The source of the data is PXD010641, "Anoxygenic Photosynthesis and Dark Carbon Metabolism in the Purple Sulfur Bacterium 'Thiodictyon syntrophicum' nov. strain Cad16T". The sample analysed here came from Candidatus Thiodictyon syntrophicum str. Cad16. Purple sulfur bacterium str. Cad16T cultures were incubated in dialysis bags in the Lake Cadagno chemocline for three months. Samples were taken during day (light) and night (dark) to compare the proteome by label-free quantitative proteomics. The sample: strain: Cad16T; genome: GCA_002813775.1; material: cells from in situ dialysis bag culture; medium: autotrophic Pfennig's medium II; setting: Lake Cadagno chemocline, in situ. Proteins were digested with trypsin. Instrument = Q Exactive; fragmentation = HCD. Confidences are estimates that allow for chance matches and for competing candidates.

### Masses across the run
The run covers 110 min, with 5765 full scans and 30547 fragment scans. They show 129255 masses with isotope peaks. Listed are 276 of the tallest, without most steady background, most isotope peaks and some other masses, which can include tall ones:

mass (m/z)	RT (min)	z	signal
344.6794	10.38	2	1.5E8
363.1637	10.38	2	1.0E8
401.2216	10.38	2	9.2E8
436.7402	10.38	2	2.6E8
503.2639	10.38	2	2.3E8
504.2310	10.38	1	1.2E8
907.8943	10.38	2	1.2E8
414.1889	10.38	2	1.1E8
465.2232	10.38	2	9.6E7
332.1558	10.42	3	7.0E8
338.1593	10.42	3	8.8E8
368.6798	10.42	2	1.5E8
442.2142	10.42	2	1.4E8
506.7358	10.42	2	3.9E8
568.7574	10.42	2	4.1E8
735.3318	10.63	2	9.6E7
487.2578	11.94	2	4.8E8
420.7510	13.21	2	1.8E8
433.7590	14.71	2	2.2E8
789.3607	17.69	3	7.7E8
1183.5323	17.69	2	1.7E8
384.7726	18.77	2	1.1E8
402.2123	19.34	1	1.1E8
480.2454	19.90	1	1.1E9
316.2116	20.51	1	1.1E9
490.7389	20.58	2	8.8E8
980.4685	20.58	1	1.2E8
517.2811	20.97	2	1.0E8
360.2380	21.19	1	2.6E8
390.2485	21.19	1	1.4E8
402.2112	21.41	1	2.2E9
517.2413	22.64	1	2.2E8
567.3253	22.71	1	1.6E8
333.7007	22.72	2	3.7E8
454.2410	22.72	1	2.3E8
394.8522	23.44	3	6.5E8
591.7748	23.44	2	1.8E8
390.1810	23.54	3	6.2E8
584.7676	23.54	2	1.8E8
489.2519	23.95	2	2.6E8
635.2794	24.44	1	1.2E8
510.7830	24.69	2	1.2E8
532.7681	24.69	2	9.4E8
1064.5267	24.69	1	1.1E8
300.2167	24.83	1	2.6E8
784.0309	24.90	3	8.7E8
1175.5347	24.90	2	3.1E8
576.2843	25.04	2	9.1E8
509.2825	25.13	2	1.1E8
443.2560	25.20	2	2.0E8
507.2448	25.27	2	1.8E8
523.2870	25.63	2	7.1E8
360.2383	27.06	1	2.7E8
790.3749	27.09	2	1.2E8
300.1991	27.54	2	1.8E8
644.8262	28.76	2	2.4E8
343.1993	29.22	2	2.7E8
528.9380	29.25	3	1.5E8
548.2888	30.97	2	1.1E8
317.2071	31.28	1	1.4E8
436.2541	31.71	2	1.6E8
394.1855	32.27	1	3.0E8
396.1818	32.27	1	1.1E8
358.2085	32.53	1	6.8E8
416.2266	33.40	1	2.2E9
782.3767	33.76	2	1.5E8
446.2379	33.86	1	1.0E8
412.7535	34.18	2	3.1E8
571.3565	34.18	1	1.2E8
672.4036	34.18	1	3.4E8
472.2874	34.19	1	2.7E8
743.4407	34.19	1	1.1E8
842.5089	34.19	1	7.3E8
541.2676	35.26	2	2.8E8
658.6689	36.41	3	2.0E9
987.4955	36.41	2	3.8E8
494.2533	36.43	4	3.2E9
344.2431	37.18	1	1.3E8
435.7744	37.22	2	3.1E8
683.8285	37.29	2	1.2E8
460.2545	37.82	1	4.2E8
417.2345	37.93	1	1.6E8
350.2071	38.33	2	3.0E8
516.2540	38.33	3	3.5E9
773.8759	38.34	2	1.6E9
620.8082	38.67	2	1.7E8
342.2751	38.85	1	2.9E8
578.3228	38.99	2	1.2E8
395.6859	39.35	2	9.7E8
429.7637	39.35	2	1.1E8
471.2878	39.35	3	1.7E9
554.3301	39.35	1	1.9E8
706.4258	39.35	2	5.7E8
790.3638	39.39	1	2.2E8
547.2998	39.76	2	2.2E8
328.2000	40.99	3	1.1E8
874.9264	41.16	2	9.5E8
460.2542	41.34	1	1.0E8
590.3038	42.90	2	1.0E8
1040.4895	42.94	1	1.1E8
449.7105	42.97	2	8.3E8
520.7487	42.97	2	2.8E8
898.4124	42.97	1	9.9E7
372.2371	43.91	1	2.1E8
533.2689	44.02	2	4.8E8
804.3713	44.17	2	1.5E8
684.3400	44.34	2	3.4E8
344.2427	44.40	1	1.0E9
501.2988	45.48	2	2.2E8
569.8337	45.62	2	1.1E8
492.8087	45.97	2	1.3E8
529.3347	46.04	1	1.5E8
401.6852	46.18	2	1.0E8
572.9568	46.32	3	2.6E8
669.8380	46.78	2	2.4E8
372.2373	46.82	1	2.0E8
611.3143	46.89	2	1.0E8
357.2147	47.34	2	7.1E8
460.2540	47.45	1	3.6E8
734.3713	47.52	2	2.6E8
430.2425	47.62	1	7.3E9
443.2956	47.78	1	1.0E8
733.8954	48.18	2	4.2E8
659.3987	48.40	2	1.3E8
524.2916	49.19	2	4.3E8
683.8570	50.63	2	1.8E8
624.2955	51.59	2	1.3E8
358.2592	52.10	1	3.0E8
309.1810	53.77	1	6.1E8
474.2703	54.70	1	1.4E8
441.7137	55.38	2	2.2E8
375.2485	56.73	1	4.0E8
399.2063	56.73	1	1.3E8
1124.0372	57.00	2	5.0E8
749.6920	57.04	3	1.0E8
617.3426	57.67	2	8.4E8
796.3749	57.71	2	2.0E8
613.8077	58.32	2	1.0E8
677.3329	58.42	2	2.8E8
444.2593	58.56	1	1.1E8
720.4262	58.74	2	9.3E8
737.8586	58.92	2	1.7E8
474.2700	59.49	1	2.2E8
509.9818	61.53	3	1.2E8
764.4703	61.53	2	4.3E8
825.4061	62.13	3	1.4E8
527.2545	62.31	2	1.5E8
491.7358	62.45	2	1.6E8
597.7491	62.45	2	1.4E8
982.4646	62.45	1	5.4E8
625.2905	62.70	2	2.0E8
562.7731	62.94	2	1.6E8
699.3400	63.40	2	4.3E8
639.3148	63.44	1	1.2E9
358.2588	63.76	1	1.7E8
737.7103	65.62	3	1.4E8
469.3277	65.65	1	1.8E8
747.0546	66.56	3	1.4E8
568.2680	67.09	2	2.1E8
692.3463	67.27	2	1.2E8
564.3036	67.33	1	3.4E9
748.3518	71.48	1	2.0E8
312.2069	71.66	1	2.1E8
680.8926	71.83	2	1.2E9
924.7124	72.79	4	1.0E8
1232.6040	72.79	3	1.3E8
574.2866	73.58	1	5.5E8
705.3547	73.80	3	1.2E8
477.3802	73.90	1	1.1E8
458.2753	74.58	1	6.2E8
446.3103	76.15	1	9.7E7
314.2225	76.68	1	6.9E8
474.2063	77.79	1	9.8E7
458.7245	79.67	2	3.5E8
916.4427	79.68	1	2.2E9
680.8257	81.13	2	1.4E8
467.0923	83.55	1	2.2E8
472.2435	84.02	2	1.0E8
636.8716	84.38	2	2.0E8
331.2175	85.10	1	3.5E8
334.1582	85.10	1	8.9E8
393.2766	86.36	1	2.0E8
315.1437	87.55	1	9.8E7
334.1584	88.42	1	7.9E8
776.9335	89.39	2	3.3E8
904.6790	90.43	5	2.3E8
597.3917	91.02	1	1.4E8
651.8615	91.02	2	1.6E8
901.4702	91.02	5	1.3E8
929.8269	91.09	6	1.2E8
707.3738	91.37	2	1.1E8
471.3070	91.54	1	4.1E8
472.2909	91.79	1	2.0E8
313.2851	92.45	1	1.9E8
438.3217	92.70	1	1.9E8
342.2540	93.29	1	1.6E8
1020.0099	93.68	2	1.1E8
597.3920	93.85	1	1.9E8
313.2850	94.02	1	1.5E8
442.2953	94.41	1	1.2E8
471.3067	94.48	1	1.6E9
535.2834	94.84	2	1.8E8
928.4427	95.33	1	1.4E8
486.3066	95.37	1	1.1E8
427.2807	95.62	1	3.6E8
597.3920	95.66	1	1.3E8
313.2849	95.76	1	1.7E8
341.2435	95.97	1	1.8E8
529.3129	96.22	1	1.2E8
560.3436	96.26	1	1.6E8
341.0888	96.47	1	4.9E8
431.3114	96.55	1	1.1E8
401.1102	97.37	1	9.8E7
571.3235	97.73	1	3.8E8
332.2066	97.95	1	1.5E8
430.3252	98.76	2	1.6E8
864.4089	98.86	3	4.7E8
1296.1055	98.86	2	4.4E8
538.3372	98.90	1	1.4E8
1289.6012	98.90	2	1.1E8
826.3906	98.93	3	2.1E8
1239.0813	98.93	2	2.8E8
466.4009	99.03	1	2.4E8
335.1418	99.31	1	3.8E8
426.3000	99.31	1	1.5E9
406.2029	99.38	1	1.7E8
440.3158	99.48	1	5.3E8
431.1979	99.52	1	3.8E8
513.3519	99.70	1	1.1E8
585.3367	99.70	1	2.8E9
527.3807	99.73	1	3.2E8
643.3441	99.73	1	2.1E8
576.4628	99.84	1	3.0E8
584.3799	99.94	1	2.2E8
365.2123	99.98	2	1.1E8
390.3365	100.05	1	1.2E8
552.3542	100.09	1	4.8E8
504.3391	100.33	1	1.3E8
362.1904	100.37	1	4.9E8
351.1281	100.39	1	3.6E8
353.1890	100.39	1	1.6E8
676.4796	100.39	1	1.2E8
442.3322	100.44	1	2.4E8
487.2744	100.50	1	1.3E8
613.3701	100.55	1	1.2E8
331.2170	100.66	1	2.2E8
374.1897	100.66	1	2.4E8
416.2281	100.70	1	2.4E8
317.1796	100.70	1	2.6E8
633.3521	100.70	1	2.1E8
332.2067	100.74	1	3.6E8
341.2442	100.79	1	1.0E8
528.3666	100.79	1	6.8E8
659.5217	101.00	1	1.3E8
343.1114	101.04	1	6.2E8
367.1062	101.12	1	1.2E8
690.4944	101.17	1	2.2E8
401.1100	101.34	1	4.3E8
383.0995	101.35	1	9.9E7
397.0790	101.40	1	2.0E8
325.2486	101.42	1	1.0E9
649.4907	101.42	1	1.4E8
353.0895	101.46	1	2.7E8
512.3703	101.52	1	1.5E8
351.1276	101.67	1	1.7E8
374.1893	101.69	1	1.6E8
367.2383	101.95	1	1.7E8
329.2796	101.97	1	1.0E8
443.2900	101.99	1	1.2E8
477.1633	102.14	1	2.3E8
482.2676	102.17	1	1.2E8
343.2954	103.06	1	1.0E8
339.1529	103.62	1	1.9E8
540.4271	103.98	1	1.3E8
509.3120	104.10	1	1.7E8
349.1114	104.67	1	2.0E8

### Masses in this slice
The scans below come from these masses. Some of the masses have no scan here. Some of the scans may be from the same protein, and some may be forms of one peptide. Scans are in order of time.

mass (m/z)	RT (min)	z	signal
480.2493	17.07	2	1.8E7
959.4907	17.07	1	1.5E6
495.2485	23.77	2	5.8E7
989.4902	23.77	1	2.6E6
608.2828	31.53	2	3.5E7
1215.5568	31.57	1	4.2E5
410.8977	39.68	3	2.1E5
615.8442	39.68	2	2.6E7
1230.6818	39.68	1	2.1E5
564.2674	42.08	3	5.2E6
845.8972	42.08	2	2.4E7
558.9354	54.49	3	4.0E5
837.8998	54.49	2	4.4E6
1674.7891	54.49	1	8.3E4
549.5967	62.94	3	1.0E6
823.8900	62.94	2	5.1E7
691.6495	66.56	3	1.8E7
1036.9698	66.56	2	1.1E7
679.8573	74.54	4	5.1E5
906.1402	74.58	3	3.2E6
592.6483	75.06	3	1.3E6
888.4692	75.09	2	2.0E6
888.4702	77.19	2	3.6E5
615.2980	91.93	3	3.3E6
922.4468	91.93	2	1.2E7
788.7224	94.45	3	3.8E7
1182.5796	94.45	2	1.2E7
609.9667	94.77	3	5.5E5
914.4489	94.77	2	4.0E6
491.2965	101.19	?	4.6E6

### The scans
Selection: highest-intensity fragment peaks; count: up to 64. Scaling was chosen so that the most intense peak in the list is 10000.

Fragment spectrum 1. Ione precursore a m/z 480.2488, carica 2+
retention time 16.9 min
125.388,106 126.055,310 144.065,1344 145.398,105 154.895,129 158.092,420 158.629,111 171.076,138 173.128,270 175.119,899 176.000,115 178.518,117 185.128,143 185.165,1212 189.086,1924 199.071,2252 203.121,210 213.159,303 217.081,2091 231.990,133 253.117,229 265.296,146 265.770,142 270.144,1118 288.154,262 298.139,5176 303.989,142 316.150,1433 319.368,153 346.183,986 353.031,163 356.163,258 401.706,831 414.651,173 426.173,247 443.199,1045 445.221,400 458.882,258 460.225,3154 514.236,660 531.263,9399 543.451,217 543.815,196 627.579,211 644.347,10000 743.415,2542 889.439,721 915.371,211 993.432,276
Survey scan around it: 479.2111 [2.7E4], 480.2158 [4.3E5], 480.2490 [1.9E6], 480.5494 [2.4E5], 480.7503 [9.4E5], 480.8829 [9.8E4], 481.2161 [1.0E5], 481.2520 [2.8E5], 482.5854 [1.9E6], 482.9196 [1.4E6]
Leading candidate: DTVLANGNR
Conf.: 0.99
From: Porin domain-containing protein (THSYN_28225, A0A2K8UHC5, Candidatus Thiodictyon)
Matched peaks: y1-NH3 = 158.092; y1 = 175.119; internal LA = 185.128; internal VL-CO = 185.165; a2 = 189.086; b2-H2O = 199.071; internal VL = 213.159; b2 = 217.081; a3 = 288.154; b3-H2O = 298.139; b3 = 316.150; y3 = 346.183; y4-NH3 = 443.199; y4 = 460.225; y5-NH3 = 514.236; y5 = 531.263; y6 = 644.347; y7 = 743.415

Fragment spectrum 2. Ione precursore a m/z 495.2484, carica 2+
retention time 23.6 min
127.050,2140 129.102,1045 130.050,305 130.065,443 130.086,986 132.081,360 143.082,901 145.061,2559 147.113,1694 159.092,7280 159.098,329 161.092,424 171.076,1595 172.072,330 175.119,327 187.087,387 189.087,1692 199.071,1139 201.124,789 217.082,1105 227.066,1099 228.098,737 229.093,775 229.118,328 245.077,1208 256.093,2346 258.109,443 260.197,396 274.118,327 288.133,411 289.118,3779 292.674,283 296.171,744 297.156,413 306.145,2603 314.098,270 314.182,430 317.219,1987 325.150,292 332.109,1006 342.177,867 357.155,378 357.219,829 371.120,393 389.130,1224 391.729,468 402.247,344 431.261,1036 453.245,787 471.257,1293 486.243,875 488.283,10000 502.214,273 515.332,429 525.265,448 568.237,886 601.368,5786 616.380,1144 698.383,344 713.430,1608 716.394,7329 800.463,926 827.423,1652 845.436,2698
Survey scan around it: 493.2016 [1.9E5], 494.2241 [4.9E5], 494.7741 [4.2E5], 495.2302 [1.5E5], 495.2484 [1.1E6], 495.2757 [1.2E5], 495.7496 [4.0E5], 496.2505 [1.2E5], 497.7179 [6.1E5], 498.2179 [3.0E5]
Leading candidate: GSEDLGNGLK
Conf.: 0.99
From: Porin domain-containing protein (THSYN_28225, A0A2K8UHC5, Candidatus Thiodictyon)
Matched peaks: b2-H2O = 127.050; y1-H2O = 129.102; y1-NH3 = 130.086; b2 = 145.061; y1 = 147.113; internal GN = 172.072; internal SE-CO = 189.087; internal SE-H2O = 199.071; internal DL-CO = 201.124; internal SE = 217.082; internal ED-H2O = 227.066; internal GNG = 229.093; internal DL = 229.118; internal ED = 245.077; b3-H2O = 256.093; y2 = 260.197; y6-NH3 2+ = 292.674; internal SED-H2O = 314.098; y3 = 317.219; internal SED = 332.109; internal LGNG = 342.177; b4-H2O = 371.120; b4 = 389.130; y4 = 431.261; y5-NH3 = 471.257; prec-H2O 2+ = 486.243; y5 = 488.283; b5 = 502.214; y6 = 601.368; y7-H2O = 698.383; y7 = 716.394; y8-H2O = 827.423; y8 = 845.436

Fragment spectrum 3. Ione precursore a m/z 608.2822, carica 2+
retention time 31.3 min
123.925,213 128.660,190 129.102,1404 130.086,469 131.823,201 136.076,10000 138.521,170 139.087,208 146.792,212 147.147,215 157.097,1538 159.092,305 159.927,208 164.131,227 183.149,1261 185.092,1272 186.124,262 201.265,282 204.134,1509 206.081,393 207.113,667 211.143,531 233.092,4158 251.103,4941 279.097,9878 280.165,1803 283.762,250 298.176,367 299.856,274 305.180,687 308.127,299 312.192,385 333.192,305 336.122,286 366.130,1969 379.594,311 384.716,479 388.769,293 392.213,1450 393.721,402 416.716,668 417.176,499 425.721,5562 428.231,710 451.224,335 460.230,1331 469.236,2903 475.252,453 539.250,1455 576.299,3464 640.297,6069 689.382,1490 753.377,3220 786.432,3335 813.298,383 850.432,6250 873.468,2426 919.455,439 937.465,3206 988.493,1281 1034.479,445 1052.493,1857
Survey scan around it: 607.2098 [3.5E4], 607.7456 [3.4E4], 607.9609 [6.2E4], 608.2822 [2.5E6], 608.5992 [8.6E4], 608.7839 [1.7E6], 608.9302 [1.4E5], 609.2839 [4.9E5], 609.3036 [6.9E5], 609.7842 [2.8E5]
Leading candidate: YDSPLTM(ox)STGK
Conf.: 0.99
From: Porin domain-containing protein (THSYN_28225, A0A2K8UHC5, Candidatus Thiodictyon)
Matched peaks: y1-H2O = 129.102; y1-NH3 = 130.086; Y immonium = 136.076; internal SP-CO = 157.097; internal PL-CO = 183.149; internal SP = 185.092; y2-H2O = 186.124; y2 = 204.134; internal PL = 211.143; a2 = 251.103; b2 = 279.097; internal SPL-H2O = 280.165; internal SPL = 298.176; y3 = 305.180; internal PLT = 312.192; internal TM(ox)S = 336.122; b3 = 366.130; y4 = 392.213; y8-CH4SO 2+ = 393.721; y8-H2O 2+ = 416.716; y8 2+ = 425.721; y9-H2O 2+ = 460.230; y9 2+ = 469.236; y5-CH4SO = 475.252; y5 = 539.250; y6-CH4SO = 576.299; y6 = 640.297; y7-CH4SO = 689.382; y7 = 753.377; y8-CH4SO = 786.432; y8 = 850.432; y9-CH4SO = 873.468; y9-H2O = 919.455; y9 = 937.465; y10-CH4SO = 988.493; y10-H2O = 1034.479; y10 = 1052.493

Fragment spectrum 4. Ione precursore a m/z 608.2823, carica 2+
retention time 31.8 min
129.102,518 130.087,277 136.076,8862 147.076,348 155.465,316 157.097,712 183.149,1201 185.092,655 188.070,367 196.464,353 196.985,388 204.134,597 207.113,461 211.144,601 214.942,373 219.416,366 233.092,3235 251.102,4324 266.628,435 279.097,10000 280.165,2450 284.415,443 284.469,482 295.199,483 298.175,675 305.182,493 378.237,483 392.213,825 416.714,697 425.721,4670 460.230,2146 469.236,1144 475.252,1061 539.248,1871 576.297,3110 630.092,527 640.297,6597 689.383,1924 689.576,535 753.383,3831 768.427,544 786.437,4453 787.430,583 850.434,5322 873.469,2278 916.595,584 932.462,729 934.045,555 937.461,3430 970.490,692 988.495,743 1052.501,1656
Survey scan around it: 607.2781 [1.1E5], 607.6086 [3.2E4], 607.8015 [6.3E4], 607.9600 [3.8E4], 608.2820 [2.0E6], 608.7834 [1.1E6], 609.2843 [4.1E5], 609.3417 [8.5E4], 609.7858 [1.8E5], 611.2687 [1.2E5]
Same precursor as scan 3. Recurring here: that scan's y5, y6, y7, y8, y8 2+, y9, y9 2+ and y10.
Leading candidate: YDSPLTM(ox)STGK
Conf.: 0.99
From: Porin domain-containing protein (THSYN_28225, A0A2K8UHC5, Candidatus Thiodictyon)
Matched peaks: y1-H2O = 129.102; y1-NH3 = 130.087; Y immonium = 136.076; internal SP-CO = 157.097; internal PL-CO = 183.149; internal SP = 185.092; y2 = 204.134; internal PL = 211.144; a2 = 251.102; b2 = 279.097; internal SPL-H2O = 280.165; internal SPL = 298.175; y3 = 305.182; y4 = 392.213; y8-H2O 2+ = 416.714; y8 2+ = 425.721; y9-H2O 2+ = 460.230; y9 2+ = 469.236; y5-CH4SO = 475.252; y5 = 539.248; y6-CH4SO = 576.297; y6 = 640.297; y7-CH4SO = 689.383; y7 = 753.383; y8-CH4SO = 786.437; y8 = 850.434; y9-CH4SO = 873.469; y9 = 937.461; y10-CH4SO = 988.495; y10 = 1052.501

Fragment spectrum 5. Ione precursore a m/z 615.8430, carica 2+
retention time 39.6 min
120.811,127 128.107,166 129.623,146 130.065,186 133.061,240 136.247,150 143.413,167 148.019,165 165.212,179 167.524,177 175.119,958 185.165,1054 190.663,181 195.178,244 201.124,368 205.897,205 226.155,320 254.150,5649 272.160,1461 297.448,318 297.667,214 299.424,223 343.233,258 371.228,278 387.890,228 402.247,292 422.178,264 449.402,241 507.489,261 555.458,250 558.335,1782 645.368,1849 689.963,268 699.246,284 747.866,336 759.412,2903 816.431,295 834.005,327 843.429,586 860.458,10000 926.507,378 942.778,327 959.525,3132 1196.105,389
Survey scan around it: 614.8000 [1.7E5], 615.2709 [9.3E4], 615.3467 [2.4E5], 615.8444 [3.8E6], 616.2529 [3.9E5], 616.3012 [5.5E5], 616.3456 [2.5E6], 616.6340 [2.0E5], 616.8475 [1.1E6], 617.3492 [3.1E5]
Leading candidate: GTLVTNSGVNIR
Conf.: 0.99
From: Porin domain-containing protein (THSYN_28225, A0A2K8UHC5, Candidatus Thiodictyon)
Matched peaks: y1 = 175.119; internal VT = 201.124; b3-H2O = 254.150; b3 = 272.160; a4 = 343.233; b4 = 371.228; y3 = 402.247; y5 = 558.335; y6 = 645.368; y7 = 759.412; y8-NH3 = 843.429; y8 = 860.458; y9 = 959.525

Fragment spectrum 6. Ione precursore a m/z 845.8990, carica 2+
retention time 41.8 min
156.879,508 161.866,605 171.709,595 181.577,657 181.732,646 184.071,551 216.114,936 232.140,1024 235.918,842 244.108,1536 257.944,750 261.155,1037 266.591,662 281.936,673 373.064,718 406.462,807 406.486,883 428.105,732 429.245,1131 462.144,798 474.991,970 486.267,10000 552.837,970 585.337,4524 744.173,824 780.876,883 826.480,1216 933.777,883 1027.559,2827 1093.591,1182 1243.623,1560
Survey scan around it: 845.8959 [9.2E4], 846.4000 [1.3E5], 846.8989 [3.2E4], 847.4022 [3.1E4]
Leading candidate: GWGM(ox)DTSNAAVVGPANK
Conf.: 0.99
From: Porin domain-containing protein (THSYN_28225, A0A2K8UHC5, Candidatus Thiodictyon)
Matched peaks: a2 = 216.114; b2 = 244.108; y2 = 261.155; y4 = 429.245; y5 = 486.267; y6 = 585.337; y9 = 826.480; y11 = 1027.559; y13 = 1243.623

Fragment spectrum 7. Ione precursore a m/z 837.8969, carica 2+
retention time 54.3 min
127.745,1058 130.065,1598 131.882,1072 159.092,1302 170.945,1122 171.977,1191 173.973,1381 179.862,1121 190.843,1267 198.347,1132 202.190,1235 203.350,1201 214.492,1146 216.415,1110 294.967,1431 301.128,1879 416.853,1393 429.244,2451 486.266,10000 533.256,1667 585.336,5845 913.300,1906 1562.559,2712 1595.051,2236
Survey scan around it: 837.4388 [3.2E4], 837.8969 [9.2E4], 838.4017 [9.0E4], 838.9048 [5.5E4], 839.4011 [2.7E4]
Compared with scan 6, the neutral mass is about 16.00 Da lighter. Shared peaks include that scan's y4, y5 and y6.
Leading candidate: GWGMDTSNAAVVGPANK
Conf.: 0.90
From: Porin domain-containing protein (THSYN_28225, A0A2K8UHC5, Candidatus Thiodictyon)
Matched peaks: W immonium = 159.092; b3 = 301.128; y4 = 429.244; y5 = 486.266; y6 = 585.336

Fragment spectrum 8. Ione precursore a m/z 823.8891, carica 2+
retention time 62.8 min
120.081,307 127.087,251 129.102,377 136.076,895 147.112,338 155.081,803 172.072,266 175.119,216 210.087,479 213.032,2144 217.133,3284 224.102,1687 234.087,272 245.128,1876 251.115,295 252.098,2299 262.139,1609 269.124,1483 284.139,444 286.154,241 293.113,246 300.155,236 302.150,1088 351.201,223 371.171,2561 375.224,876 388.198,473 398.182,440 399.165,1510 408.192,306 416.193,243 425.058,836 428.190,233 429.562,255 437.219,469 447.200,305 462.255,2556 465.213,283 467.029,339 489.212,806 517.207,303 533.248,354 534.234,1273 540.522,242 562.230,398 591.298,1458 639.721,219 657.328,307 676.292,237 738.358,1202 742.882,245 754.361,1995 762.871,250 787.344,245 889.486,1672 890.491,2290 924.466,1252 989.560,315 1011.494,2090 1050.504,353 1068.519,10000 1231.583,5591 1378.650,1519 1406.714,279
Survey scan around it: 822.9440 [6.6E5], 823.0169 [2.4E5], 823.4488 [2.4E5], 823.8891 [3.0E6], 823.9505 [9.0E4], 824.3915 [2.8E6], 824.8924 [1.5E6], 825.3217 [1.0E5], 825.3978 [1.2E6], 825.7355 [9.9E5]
Leading candidate: NGPFYGSVAYESLDK
Conf.: 0.99
From: Porin domain-containing protein (THSYN_28225, A0A2K8UHC5, Candidatus Thiodictyon)
Matched peaks: F immonium = 120.081; internal GP-CO = 127.087; y1-H2O = 129.102; Y immonium = 136.076; y1 = 147.112; internal GP = 155.081; b2 = 172.072; internal PF-CO = 217.133; internal PF = 245.128; b3-H2O = 251.115; b3-NH3 = 252.098; y2 = 262.139; b3 = 269.124; internal YE = 293.113; internal GPF = 302.150; y3 = 375.224; a4 = 388.198; b4-H2O = 398.182; b4-NH3 = 399.165; internal PFY = 408.192; b4 = 416.193; y4 = 462.255; internal GPFY = 465.213; b5-NH3 = 562.230; y5 = 591.298; y13 2+ = 738.358; y6 = 754.361; y8 = 924.466; y9 = 1011.494; y10-H2O = 1050.504; y10 = 1068.519; y11 = 1231.583; y12 = 1378.650

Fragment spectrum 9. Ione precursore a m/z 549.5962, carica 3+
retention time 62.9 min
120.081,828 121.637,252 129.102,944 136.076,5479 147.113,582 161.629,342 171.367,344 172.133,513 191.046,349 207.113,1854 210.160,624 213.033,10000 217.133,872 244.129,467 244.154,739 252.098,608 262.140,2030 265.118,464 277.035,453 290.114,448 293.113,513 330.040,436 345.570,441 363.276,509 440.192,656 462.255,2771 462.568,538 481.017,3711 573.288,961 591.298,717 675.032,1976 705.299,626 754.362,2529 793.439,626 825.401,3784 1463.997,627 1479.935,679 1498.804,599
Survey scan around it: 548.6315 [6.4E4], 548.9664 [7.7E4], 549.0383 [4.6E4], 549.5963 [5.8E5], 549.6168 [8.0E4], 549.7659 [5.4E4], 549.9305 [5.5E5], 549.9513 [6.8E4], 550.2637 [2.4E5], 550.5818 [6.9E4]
Same neutral mass as scan 8, in a different charge state and at about the same time. Shared peaks include that scan's y1, y2, y4, y5 and y6.
Leading candidate: NGPFYGSVAYESLDK
Conf.: 0.90
From: Porin domain-containing protein (THSYN_28225, A0A2K8UHC5, Candidatus Thiodictyon)
Matched peaks: F immonium = 120.081; y1-H2O = 129.102; Y immonium = 136.076; y1 = 147.113; y2-H2O = 244.129; b3-NH3 = 252.098; y2 = 262.140; internal YE-CO = 265.118; internal YE = 293.113; y4 = 462.255; y5-H2O = 573.288; y5 = 591.298; b7-H2O = 705.299; y6 = 754.362; y7 = 825.401

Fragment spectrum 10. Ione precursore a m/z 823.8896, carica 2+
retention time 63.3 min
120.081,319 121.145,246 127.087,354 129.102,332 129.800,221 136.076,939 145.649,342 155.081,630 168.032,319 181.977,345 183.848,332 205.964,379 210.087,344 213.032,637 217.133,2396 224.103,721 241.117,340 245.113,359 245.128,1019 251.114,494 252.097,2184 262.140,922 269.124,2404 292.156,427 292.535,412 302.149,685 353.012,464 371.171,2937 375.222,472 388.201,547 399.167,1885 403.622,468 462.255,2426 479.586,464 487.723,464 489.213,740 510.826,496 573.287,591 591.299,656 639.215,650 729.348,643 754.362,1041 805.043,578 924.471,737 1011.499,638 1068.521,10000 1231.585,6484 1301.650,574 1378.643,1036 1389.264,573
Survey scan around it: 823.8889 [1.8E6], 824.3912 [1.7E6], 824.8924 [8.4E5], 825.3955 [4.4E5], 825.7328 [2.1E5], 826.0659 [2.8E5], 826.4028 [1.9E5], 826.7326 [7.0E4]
Same precursor as scan 8. Shared peaks include scan 8's y4, y5, y6, y8, y9, y10, y11 and y12.
Leading candidate: NGPFYGSVAYESLDK
Conf.: 0.99
From: Porin domain-containing protein (THSYN_28225, A0A2K8UHC5, Candidatus Thiodictyon)
Matched peaks: F immonium = 120.081; internal GP-CO = 127.087; y1-H2O = 129.102; Y immonium = 136.076; internal GP = 155.081; internal PF-CO = 217.133; y2-NH3 = 245.113; internal PF = 245.128; b3-H2O = 251.114; b3-NH3 = 252.097; y2 = 262.140; b3 = 269.124; internal GPF = 302.149; y3 = 375.222; b4-NH3 = 399.167; y4 = 462.255; y5-H2O = 573.287; y5 = 591.299; y13-H2O 2+ = 729.348; y6 = 754.362; y8 = 924.471; y9 = 1011.499; y10 = 1068.521; y11 = 1231.585; y12 = 1378.643

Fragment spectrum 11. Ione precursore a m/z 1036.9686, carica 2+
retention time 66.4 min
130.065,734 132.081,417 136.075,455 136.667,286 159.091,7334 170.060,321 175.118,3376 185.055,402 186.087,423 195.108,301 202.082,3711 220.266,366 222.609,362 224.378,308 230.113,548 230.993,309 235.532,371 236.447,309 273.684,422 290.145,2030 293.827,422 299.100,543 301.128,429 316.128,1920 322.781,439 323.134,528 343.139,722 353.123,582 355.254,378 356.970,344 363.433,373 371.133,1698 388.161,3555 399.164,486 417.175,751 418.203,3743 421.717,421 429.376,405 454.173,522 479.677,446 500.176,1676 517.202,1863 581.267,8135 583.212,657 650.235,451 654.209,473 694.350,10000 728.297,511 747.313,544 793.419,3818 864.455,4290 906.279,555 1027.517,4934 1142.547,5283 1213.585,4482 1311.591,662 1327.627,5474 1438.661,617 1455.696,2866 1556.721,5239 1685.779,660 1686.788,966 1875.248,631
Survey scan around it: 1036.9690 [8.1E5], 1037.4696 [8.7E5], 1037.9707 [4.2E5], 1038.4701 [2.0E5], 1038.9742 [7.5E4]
Leading candidate: SNWETQNADYAVLYQDR
Conf.: 0.99
From: Porin domain-containing protein (THSYN_28225, A0A2K8UHC5, Candidatus Thiodictyon)
Matched peaks: Y immonium = 136.075; W immonium = 159.091; y1 = 175.118; b2-NH3 = 185.055; internal NA = 186.087; b2 = 202.082; internal TQ = 230.113; y2 = 290.145; internal NW = 301.128; internal WE = 316.128; b3-NH3 = 371.133; b3 = 388.161; internal WET-H2O = 399.164; internal WET = 417.175; y3 = 418.203; b4-NH3 = 500.176; b4 = 517.202; y4 = 581.267; y5 = 694.350; b6-H2O = 728.297; y6 = 793.419; y7 = 864.455; y8 = 1027.517; y9 = 1142.547; y10 = 1213.585; y11 = 1327.627; y12-NH3 = 1438.661; y12 = 1455.696; y13 = 1556.721; y14 = 1685.779; y14 M+1 = 1686.788

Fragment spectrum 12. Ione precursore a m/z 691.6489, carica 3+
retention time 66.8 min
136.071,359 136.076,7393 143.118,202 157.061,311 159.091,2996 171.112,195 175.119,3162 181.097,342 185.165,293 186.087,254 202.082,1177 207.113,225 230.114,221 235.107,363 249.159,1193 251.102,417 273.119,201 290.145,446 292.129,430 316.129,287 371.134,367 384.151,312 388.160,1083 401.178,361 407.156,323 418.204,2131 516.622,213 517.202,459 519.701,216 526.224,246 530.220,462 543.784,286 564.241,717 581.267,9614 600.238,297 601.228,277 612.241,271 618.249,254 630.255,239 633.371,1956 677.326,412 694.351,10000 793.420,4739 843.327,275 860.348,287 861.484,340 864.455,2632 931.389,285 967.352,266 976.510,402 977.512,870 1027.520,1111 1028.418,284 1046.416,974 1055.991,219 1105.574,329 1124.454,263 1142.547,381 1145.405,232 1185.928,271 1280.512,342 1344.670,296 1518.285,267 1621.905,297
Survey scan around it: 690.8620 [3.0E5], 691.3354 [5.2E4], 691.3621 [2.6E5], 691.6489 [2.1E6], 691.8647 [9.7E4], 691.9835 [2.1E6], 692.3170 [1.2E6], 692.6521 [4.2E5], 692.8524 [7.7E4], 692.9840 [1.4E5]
The same neutral mass as scan 11, at another charge and at about the same time. Shared peaks include that scan's y2, y3, y4, y5, y6, y7, y8 and y9.
Leading candidate: SNWETQNADYAVLYQDR
Conf.: 0.99
From: Porin domain-containing protein (THSYN_28225, A0A2K8UHC5, Candidatus Thiodictyon)
Matched peaks: Y immonium = 136.076; internal AV-CO = 143.118; W immonium = 159.091; internal AV = 171.112; y1 = 175.119; internal NA = 186.087; b2 = 202.082; internal YA-CO = 207.113; internal TQ = 230.114; internal YA = 235.107; y2-NH3 = 273.119; y2 = 290.145; internal YQ = 292.129; internal WE = 316.129; b3-NH3 = 371.134; b3 = 388.160; y3-NH3 = 401.178; internal YQD = 407.156; y3 = 418.204; b4 = 517.202; y4-NH3 = 564.241; y4 = 581.267; b5-H2O = 600.238; b5-NH3 = 601.228; b5 = 618.249; y5-NH3 = 677.326; y5 = 694.351; y6 = 793.420; b7-NH3 = 843.327; b7 = 860.348; y7 = 864.455; b8 = 931.389; y8 = 1027.520; b9 = 1046.416; y9 = 1142.547; b11 = 1280.512

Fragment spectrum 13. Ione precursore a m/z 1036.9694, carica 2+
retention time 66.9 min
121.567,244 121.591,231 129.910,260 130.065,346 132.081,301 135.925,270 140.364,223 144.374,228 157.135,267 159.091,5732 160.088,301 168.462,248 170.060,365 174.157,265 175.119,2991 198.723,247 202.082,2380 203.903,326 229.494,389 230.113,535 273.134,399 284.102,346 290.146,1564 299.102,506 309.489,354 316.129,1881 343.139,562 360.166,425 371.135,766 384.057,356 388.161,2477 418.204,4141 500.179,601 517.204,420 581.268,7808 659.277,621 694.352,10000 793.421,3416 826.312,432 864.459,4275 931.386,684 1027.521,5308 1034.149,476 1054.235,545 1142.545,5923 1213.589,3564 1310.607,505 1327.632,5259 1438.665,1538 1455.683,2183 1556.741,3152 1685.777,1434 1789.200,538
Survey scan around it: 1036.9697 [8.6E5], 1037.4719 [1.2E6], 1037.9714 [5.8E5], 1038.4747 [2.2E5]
The same neutral mass as scan 12, at another charge and at about the same time. Recurring here: that scan's y2, y3, y4, y5, y6, y7, y8 and y9.
Leading candidate: SNWETQNADYAVLYQDR
Conf.: 0.99
From: Porin domain-containing protein (THSYN_28225, A0A2K8UHC5, Candidatus Thiodictyon)
Matched peaks: W immonium = 159.091; y1 = 175.119; b2 = 202.082; internal TQ = 230.113; y2 = 290.146; internal WE = 316.129; a3 = 360.166; b3-NH3 = 371.135; b3 = 388.161; y3 = 418.204; b4-NH3 = 500.179; b4 = 517.204; y4 = 581.268; y5 = 694.352; y6 = 793.421; y7 = 864.459; b8 = 931.386; y8 = 1027.521; y9 = 1142.545; y10 = 1213.589; y11-NH3 = 1310.607; y11 = 1327.632; y12-NH3 = 1438.665; y12 = 1455.683; y13 = 1556.741; y14 = 1685.777

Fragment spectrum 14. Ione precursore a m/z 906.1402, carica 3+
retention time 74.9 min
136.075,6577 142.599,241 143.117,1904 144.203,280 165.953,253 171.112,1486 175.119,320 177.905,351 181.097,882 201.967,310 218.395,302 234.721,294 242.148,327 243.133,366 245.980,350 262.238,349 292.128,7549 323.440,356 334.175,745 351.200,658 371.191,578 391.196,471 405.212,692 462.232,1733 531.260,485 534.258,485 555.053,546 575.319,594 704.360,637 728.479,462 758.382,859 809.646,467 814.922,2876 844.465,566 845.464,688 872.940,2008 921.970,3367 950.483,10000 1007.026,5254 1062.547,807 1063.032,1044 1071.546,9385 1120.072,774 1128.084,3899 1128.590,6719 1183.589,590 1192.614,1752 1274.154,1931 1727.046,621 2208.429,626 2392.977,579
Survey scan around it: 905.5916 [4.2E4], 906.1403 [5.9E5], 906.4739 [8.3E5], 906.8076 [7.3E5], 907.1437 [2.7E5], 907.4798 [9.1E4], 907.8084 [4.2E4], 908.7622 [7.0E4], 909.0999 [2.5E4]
Leading candidate: AVYQIEIGVDITNANRDTVLANGNR
Conf.: 0.99
From: Porin domain-containing protein (THSYN_28225, A0A2K8UHC5, Candidatus Thiodictyon)
Matched peaks: Y immonium = 136.075; a2 = 143.117; b2 = 171.112; y1 = 175.119; internal QI = 242.148; internal IE = 243.133; internal YQ = 292.128; b3 = 334.175; internal QIE = 371.191; internal VYQ = 391.196; internal YQI = 405.212; b4 = 462.232; y5 = 531.260; internal YQIE = 534.258; b5 = 575.319; b6 = 704.360; y14 2+ = 758.382; y15 2+ = 814.922; y8 = 844.465; y17 2+ = 921.970; y18 2+ = 950.483; y19 2+ = 1007.026; y20-H2O 2+ = 1062.547; y20-NH3 2+ = 1063.032; y20 2+ = 1071.546; y21 2+ = 1128.084; y21 2+ M+1 = 1128.590

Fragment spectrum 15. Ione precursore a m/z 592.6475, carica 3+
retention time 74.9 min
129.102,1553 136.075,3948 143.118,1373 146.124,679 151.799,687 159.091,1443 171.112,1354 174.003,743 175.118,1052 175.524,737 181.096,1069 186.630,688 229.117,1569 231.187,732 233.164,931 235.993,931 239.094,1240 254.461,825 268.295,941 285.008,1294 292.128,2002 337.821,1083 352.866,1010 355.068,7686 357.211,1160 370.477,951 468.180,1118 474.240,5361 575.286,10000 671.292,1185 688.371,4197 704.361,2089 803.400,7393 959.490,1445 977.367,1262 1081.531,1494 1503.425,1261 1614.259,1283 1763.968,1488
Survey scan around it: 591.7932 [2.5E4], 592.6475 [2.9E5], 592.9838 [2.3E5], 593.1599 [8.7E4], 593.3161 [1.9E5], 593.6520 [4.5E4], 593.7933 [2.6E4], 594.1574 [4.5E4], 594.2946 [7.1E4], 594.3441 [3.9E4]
Against scan 14, the neutral mass is about 940.48 Da lighter. Shared peaks include scan 14's b2, b6 and y1.
Leading candidate: AVYQIEIGVDITNANR
Conf.: 0.99
From: Porin domain-containing protein (THSYN_28225, A0A2K8UHC5, Candidatus Thiodictyon)
Matched peaks: Y immonium = 136.075; a2 = 143.118; b2 = 171.112; y1 = 175.118; internal DI = 229.117; internal YQ = 292.128; y4 = 474.240; y5 = 575.286; y6 = 688.371; b6 = 704.361; y7 = 803.400; y9 = 959.490

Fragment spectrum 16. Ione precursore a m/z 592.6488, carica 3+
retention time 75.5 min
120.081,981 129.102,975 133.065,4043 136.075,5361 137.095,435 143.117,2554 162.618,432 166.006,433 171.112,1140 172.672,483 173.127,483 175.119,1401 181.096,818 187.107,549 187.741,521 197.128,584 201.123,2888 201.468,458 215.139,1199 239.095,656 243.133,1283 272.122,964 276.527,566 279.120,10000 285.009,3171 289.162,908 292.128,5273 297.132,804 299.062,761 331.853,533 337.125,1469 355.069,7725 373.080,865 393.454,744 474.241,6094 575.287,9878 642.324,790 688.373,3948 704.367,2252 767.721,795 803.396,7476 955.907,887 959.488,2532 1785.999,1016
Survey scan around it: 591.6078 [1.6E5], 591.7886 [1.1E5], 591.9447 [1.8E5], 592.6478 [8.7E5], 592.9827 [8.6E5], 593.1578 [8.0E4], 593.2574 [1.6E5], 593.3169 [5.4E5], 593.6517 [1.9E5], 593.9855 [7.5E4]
Same precursor as scan 15. The peaks in common include scan 15's b2, b6, y1, y4, y5, y6, y7 and y9.
Leading candidate: AVYQIEIGVDITNANR
Conf.: 0.99
From: Porin domain-containing protein (THSYN_28225, A0A2K8UHC5, Candidatus Thiodictyon)
Matched peaks: Y immonium = 136.075; a2 = 143.117; b2 = 171.112; y1 = 175.119; internal IT-H2O = 197.128; internal IT = 215.139; internal IE = 243.133; internal GVD = 272.122; y2 = 289.162; internal YQ = 292.128; y4 = 474.241; y5 = 575.287; y6 = 688.373; b6 = 704.367; y7 = 803.396; y9 = 959.488

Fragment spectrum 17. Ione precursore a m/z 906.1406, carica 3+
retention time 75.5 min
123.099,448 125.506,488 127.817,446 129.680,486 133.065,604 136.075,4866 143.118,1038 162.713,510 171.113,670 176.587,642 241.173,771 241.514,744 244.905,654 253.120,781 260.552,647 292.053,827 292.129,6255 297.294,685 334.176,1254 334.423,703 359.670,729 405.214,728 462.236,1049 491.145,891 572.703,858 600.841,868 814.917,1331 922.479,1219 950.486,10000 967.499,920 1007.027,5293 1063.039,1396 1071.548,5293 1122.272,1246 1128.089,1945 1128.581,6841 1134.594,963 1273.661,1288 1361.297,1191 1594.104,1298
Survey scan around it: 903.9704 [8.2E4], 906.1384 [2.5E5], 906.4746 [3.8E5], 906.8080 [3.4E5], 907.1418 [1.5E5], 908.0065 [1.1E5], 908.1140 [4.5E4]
The same precursor as scan 14. Shared peaks include that scan's b2, b3, b4, y18 2+, y19 2+, y20 2+ and y21 2+.
Leading candidate: AVYQIEIGVDITNANRDTVLANGNR
Conf.: 0.90
From: Porin domain-containing protein (THSYN_28225, A0A2K8UHC5, Candidatus Thiodictyon)
Matched peaks: Y immonium = 136.075; a2 = 143.118; b2 = 171.113; internal YQ = 292.129; b3 = 334.176; internal YQI = 405.214; b4 = 462.236; y18 2+ = 950.486; y19 2+ = 1007.027; y20-NH3 2+ = 1063.039; y20 2+ = 1071.548; y21 2+ = 1128.089; y23 2+ = 1273.661

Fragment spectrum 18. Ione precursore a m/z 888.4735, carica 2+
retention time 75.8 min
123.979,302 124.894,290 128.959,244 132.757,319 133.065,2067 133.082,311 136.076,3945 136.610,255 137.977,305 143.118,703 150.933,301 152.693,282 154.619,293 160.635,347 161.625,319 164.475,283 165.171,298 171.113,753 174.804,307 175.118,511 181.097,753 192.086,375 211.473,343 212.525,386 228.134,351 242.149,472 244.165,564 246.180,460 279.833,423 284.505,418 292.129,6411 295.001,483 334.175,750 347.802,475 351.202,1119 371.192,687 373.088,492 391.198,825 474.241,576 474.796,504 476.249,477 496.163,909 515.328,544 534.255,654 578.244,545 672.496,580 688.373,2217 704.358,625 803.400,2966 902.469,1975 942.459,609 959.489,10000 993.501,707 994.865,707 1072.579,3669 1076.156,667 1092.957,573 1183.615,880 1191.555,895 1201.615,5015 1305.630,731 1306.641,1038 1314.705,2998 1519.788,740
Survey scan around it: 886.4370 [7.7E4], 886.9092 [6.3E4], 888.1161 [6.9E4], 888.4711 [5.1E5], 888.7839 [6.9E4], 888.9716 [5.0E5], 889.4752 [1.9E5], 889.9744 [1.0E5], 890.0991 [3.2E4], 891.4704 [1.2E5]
The same neutral mass as scan 16, in a different charge state and at about the same time. Recurring here: scan 16's b2, b6, y1, y4, y6, y7 and y9.
Leading candidate: AVYQIEIGVDITNANR
Conf.: 0.90
From: Porin domain-containing protein (THSYN_28225, A0A2K8UHC5, Candidatus Thiodictyon)
Matched peaks: Y immonium = 136.076; a2 = 143.118; b2 = 171.113; y1 = 175.118; internal QI = 242.149; internal YQ = 292.129; b3 = 334.175; internal QIE = 371.192; internal VYQ = 391.198; y4 = 474.241; internal YQIE = 534.255; y6 = 688.373; b6 = 704.358; y7 = 803.400; y8 = 902.469; y9-NH3 = 942.459; y9 = 959.489; y10 = 1072.579; y11 = 1201.615; y12 = 1314.705

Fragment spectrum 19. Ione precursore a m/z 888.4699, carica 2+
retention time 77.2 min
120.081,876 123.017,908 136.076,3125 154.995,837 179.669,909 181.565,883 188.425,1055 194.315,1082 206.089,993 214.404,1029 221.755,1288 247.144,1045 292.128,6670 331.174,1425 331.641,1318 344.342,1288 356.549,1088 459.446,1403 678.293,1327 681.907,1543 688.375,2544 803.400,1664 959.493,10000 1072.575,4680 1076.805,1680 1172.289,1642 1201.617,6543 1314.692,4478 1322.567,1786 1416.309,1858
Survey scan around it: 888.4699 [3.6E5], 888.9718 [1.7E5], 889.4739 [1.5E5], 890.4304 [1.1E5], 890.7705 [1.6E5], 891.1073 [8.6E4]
The same neutral mass as scan 16, in a different charge state, but 2 min later. Shared peaks include that scan's y6, y7 and y9.
Leading candidate: AVYQIEIGVDITNANR
Conf.: 0.90
From: Porin domain-containing protein (THSYN_28225, A0A2K8UHC5, Candidatus Thiodictyon)
Matched peaks: Y immonium = 136.076; internal YQ = 292.128; y6 = 688.375; y7 = 803.400; y9 = 959.493; y10 = 1072.575; y11 = 1201.617; y12 = 1314.692

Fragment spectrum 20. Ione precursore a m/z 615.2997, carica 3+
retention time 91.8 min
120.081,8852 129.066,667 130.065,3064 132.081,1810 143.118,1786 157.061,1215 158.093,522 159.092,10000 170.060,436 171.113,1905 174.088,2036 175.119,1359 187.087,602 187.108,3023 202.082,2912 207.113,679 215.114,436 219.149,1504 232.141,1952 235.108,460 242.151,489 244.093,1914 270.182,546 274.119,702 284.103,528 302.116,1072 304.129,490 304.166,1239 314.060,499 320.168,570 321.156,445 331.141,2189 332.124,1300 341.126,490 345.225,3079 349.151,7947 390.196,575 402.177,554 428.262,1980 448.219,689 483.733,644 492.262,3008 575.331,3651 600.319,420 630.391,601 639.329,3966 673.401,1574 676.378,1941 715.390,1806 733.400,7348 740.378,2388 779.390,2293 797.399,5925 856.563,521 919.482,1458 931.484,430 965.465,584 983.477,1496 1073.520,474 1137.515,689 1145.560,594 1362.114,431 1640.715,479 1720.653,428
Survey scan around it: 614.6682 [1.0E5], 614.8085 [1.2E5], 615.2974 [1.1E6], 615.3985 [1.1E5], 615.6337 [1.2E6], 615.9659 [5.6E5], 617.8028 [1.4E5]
Leading candidate: NSFVGLAGDWGTFM(ox)LGR
Conf.: 0.99
From: Porin domain-containing protein (THSYN_28225, A0A2K8UHC5, Candidatus Thiodictyon)
Matched peaks: F immonium = 120.081; internal AG = 129.066; internal GL-CO = 143.118; y1-NH3 = 158.093; W immonium = 159.092; internal GL = 171.113; a2 = 174.088; y1 = 175.119; b2 = 202.082; internal SF-CO = 207.113; y2-NH3 = 215.114; y2 = 232.141; internal SF = 235.108; internal GLA = 242.151; internal AGD = 244.093; internal VGL = 270.182; internal DW-CO = 274.119; internal DW = 302.116; internal FVG = 304.166; y5 2+ = 320.168; a3 = 321.156; b3-H2O = 331.141; b3-NH3 = 332.124; y3 = 345.225; b3 = 349.151; y7-H2O 2+ = 390.196; y4-CH4SO = 428.262; b4 = 448.219; y8-NH3 2+ = 483.733; y4 = 492.262; y5-CH4SO = 575.331; b6-H2O = 600.319; y5 = 639.329; y6-CH4SO = 676.378; y7-CH4SO = 733.400; y6 = 740.378; y7-H2O = 779.390; y7 = 797.399; y8-CH4SO = 919.482; y8-H2O = 965.465; y8 = 983.477; y10-H2O = 1137.515

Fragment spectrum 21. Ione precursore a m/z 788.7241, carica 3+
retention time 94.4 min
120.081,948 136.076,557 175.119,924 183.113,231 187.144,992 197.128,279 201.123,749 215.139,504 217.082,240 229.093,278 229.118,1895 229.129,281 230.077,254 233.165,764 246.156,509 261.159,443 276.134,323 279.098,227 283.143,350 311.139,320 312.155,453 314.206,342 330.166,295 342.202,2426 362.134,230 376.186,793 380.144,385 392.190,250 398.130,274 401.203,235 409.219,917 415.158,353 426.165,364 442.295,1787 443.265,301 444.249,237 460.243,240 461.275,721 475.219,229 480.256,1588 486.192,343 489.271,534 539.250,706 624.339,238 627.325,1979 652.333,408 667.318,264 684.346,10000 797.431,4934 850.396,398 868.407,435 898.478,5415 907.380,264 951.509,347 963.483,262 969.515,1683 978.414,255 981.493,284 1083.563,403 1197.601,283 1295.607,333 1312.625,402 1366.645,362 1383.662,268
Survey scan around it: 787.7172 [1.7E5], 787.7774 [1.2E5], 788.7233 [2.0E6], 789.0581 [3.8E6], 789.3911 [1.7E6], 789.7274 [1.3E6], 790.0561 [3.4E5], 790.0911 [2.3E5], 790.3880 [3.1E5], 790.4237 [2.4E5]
Leading candidate: LDLFYDTLADNNATIGFAYAR
Conf.: 0.99
From: Porin domain-containing protein (THSYN_28225, A0A2K8UHC5, Candidatus Thiodictyon)
Matched peaks: F immonium = 120.081; Y immonium = 136.076; y1 = 175.119; internal TL-CO = 187.144; internal TL-H2O = 197.128; a2 = 201.123; internal TL = 215.139; internal DT = 217.082; internal NN = 229.093; b2 = 229.118; y2-NH3 = 229.129; internal DN = 230.077; internal LF-CO = 233.165; y2 = 246.156; internal LF = 261.159; internal GFA = 276.134; internal YD = 279.098; internal FY-CO = 283.143; internal FY = 311.139; internal DTL-H2O = 312.155; a3 = 314.206; internal DTL = 330.166; b3 = 342.202; internal YDT-H2O = 362.134; internal DLF = 376.186; internal YDT = 380.144; y3-NH3 = 392.190; internal DTLA = 401.203; y3 = 409.219; internal ADNN = 415.158; internal FYD = 426.165; a4 = 461.275; y4 = 480.256; b4 = 489.271; internal DLFY = 539.250; a5 = 624.339; y5 = 627.325; b5 = 652.333; y6-NH3 = 667.318; y6 = 684.346; y7 = 797.431; b7-H2O = 850.396; b7 = 868.407; y8 = 898.478; y9-H2O = 951.509; b8-H2O = 963.483; y9 = 969.515; b8 = 981.493; y10 = 1083.563; y11 = 1197.601; y12-NH3 = 1295.607; y12 = 1312.625; y13-NH3 = 1366.645; y13 = 1383.662

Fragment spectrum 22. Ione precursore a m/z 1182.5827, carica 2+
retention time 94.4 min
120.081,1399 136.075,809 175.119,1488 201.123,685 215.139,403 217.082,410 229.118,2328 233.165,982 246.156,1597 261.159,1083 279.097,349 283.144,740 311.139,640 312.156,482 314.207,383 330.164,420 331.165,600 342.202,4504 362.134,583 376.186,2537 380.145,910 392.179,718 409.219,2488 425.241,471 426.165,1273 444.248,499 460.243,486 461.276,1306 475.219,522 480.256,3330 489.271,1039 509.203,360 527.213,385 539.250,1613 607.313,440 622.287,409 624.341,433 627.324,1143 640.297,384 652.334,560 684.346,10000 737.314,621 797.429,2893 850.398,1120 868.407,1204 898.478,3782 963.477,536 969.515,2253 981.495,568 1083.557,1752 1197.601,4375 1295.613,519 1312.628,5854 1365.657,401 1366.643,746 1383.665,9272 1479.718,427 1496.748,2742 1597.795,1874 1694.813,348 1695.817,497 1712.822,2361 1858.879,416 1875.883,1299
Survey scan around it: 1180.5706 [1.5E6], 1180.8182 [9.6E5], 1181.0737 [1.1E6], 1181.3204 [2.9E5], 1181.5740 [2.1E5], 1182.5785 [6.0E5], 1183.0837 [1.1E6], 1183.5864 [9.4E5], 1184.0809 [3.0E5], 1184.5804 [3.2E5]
The same neutral mass as scan 21, at another charge and at about the same time. Shared peaks include scan 21's y6, y7, y8, y9, y10, y11, y12 and y13.
Leading candidate: LDLFYDTLADNNATIGFAYAR
Conf.: 0.99
From: Porin domain-containing protein (THSYN_28225, A0A2K8UHC5, Candidatus Thiodictyon)
Matched peaks: F immonium = 120.081; Y immonium = 136.075; y1 = 175.119; a2 = 201.123; internal TL = 215.139; internal DT = 217.082; b2 = 229.118; internal LF-CO = 233.165; y2 = 246.156; internal LF = 261.159; internal YD = 279.097; internal FY-CO = 283.144; internal FY = 311.139; internal DTL-H2O = 312.156; a3 = 314.207; internal DTL = 330.164; b3 = 342.202; internal YDT-H2O = 362.134; internal DLF = 376.186; internal YDT = 380.145; y3 = 409.219; internal FYD = 426.165; a4 = 461.276; y4 = 480.256; b4 = 489.271; internal FYDT = 527.213; internal DLFY = 539.250; a5 = 624.341; y5 = 627.324; b5 = 652.334; y6 = 684.346; y7 = 797.429; b7-H2O = 850.398; b7 = 868.407; y8 = 898.478; b8-H2O = 963.477; y9 = 969.515; b8 = 981.495; y10 = 1083.557; y11 = 1197.601; y12 = 1312.628; y13-H2O = 1365.657; y13-NH3 = 1366.643; y13 = 1383.665; y14-NH3 = 1479.718; y14 = 1496.748; y15 = 1597.795; y16-H2O = 1694.813; y16-H2O M+1 = 1695.817; y16 = 1712.822; y17 = 1875.883

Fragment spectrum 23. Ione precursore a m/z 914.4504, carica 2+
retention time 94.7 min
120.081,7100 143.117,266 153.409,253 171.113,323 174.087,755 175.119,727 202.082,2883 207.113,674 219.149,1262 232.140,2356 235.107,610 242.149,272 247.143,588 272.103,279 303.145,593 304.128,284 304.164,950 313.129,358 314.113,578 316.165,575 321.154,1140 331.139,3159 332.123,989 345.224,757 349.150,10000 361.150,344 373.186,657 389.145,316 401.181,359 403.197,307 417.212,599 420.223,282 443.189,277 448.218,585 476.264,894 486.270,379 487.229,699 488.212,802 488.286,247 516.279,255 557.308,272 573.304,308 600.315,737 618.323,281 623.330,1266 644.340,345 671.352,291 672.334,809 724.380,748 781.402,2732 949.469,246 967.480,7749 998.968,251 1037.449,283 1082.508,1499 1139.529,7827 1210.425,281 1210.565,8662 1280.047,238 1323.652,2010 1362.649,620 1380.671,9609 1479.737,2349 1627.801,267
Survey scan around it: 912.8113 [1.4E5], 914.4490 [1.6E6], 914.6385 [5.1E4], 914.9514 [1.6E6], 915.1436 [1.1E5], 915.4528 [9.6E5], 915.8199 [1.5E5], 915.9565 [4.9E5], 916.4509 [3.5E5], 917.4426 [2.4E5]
Against scan 20, this peptide measures about 15.99 Da lighter. Recurring here: that scan's b2, b3, b4, y1, y2 and y3. Moved by the same mass: scan 20's y4 to 476.264, y5 to 623.330, y6 to 724.380, y7 to 781.402, y8 to 967.480.
Leading candidate: NSFVGLAGDWGTFMLGR
Conf.: 0.99
From: Porin domain-containing protein (THSYN_28225, A0A2K8UHC5, Candidatus Thiodictyon)
Matched peaks: F immonium = 120.081; internal GL-CO = 143.117; internal GL = 171.113; a2 = 174.087; y1 = 175.119; b2 = 202.082; internal SF-CO = 207.113; internal FV-CO = 219.149; y2 = 232.140; internal SF = 235.107; internal GLA = 242.149; internal FV = 247.143; internal FVG = 304.164; a3 = 321.154; b3-H2O = 331.139; b3-NH3 = 332.123; y3 = 345.224; b3 = 349.150; a4 = 420.223; b4 = 448.218; y4 = 476.264; b5-H2O = 487.229; b5-NH3 = 488.212; b6-H2O = 600.315; b6 = 618.323; y5 = 623.330; b7-H2O = 671.352; b7-NH3 = 672.334; y6 = 724.380; y7 = 781.402; y8-H2O = 949.469; y8 = 967.480; y9 = 1082.508; y10 = 1139.529; y11 = 1210.565; y12 = 1323.652; y13-H2O = 1362.649; y13 = 1380.671; y14 = 1479.737

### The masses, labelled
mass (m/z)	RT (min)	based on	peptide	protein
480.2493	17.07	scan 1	DTVLANGNR	Porin domain-containing protein (A0A2K8UHC5)
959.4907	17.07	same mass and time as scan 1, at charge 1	DTVLANGNR	Porin domain-containing protein (A0A2K8UHC5)
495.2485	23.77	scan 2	GSEDLGNGLK	Porin domain-containing protein (A0A2K8UHC5)
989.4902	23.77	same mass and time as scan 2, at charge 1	GSEDLGNGLK	Porin domain-containing protein (A0A2K8UHC5)
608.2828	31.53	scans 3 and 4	YDSPLTM(ox)STGK	Porin domain-containing protein (A0A2K8UHC5)
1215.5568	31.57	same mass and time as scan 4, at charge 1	YDSPLTM(ox)STGK	Porin domain-containing protein (A0A2K8UHC5)
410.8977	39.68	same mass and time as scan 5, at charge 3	GTLVTNSGVNIR	Porin domain-containing protein (A0A2K8UHC5)
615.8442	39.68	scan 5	GTLVTNSGVNIR	Porin domain-containing protein (A0A2K8UHC5)
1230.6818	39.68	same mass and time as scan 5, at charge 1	GTLVTNSGVNIR	Porin domain-containing protein (A0A2K8UHC5)
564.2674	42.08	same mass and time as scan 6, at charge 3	GWGM(ox)DTSNAAVVGPANK	Porin domain-containing protein (A0A2K8UHC5)
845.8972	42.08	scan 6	GWGM(ox)DTSNAAVVGPANK	Porin domain-containing protein (A0A2K8UHC5)
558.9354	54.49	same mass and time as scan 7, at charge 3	GWGMDTSNAAVVGPANK	Porin domain-containing protein (A0A2K8UHC5)
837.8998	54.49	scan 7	GWGMDTSNAAVVGPANK	Porin domain-containing protein (A0A2K8UHC5)
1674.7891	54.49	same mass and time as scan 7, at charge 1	GWGMDTSNAAVVGPANK	Porin domain-containing protein (A0A2K8UHC5)
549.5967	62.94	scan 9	NGPFYGSVAYESLDK	Porin domain-containing protein (A0A2K8UHC5)
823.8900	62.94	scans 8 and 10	NGPFYGSVAYESLDK	Porin domain-containing protein (A0A2K8UHC5)
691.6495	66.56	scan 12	SNWETQNADYAVLYQDR	Porin domain-containing protein (A0A2K8UHC5)
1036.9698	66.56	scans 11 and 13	SNWETQNADYAVLYQDR	Porin domain-containing protein (A0A2K8UHC5)
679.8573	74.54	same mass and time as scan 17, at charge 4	AVYQIEIGVDITNANRDTVLANGNR	Porin domain-containing protein (A0A2K8UHC5)
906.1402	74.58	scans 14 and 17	AVYQIEIGVDITNANRDTVLANGNR	Porin domain-containing protein (A0A2K8UHC5)
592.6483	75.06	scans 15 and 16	AVYQIEIGVDITNANR	Porin domain-containing protein (A0A2K8UHC5)
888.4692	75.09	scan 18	AVYQIEIGVDITNANR	Porin domain-containing protein (A0A2K8UHC5)
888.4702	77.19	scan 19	AVYQIEIGVDITNANR	Porin domain-containing protein (A0A2K8UHC5)
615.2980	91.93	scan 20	NSFVGLAGDWGTFM(ox)LGR	Porin domain-containing protein (A0A2K8UHC5)
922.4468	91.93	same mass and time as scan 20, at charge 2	NSFVGLAGDWGTFM(ox)LGR	Porin domain-containing protein (A0A2K8UHC5)
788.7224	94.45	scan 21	LDLFYDTLADNNATIGFAYAR	Porin domain-containing protein (A0A2K8UHC5)
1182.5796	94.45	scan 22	LDLFYDTLADNNATIGFAYAR	Porin domain-containing protein (A0A2K8UHC5)
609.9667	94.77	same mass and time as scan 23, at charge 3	NSFVGLAGDWGTFMLGR	Porin domain-containing protein (A0A2K8UHC5)
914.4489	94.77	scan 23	NSFVGLAGDWGTFMLGR	Porin domain-containing protein (A0A2K8UHC5)
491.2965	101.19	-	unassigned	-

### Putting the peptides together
- Scans 1, 2, 3, 4, 5, 6, 7, 8, 9, 10, 11, 12, 13, 14, 15, 16, 17, 18, 19, 20, 21, 22 and 23: 11 peptides of Porin domain-containing protein (THSYN_28225, A0A2K8UHC5, Candidatus Thiodictyon). These scans cover residues 219-235, 240-335 and 387-418 of its 563 residues.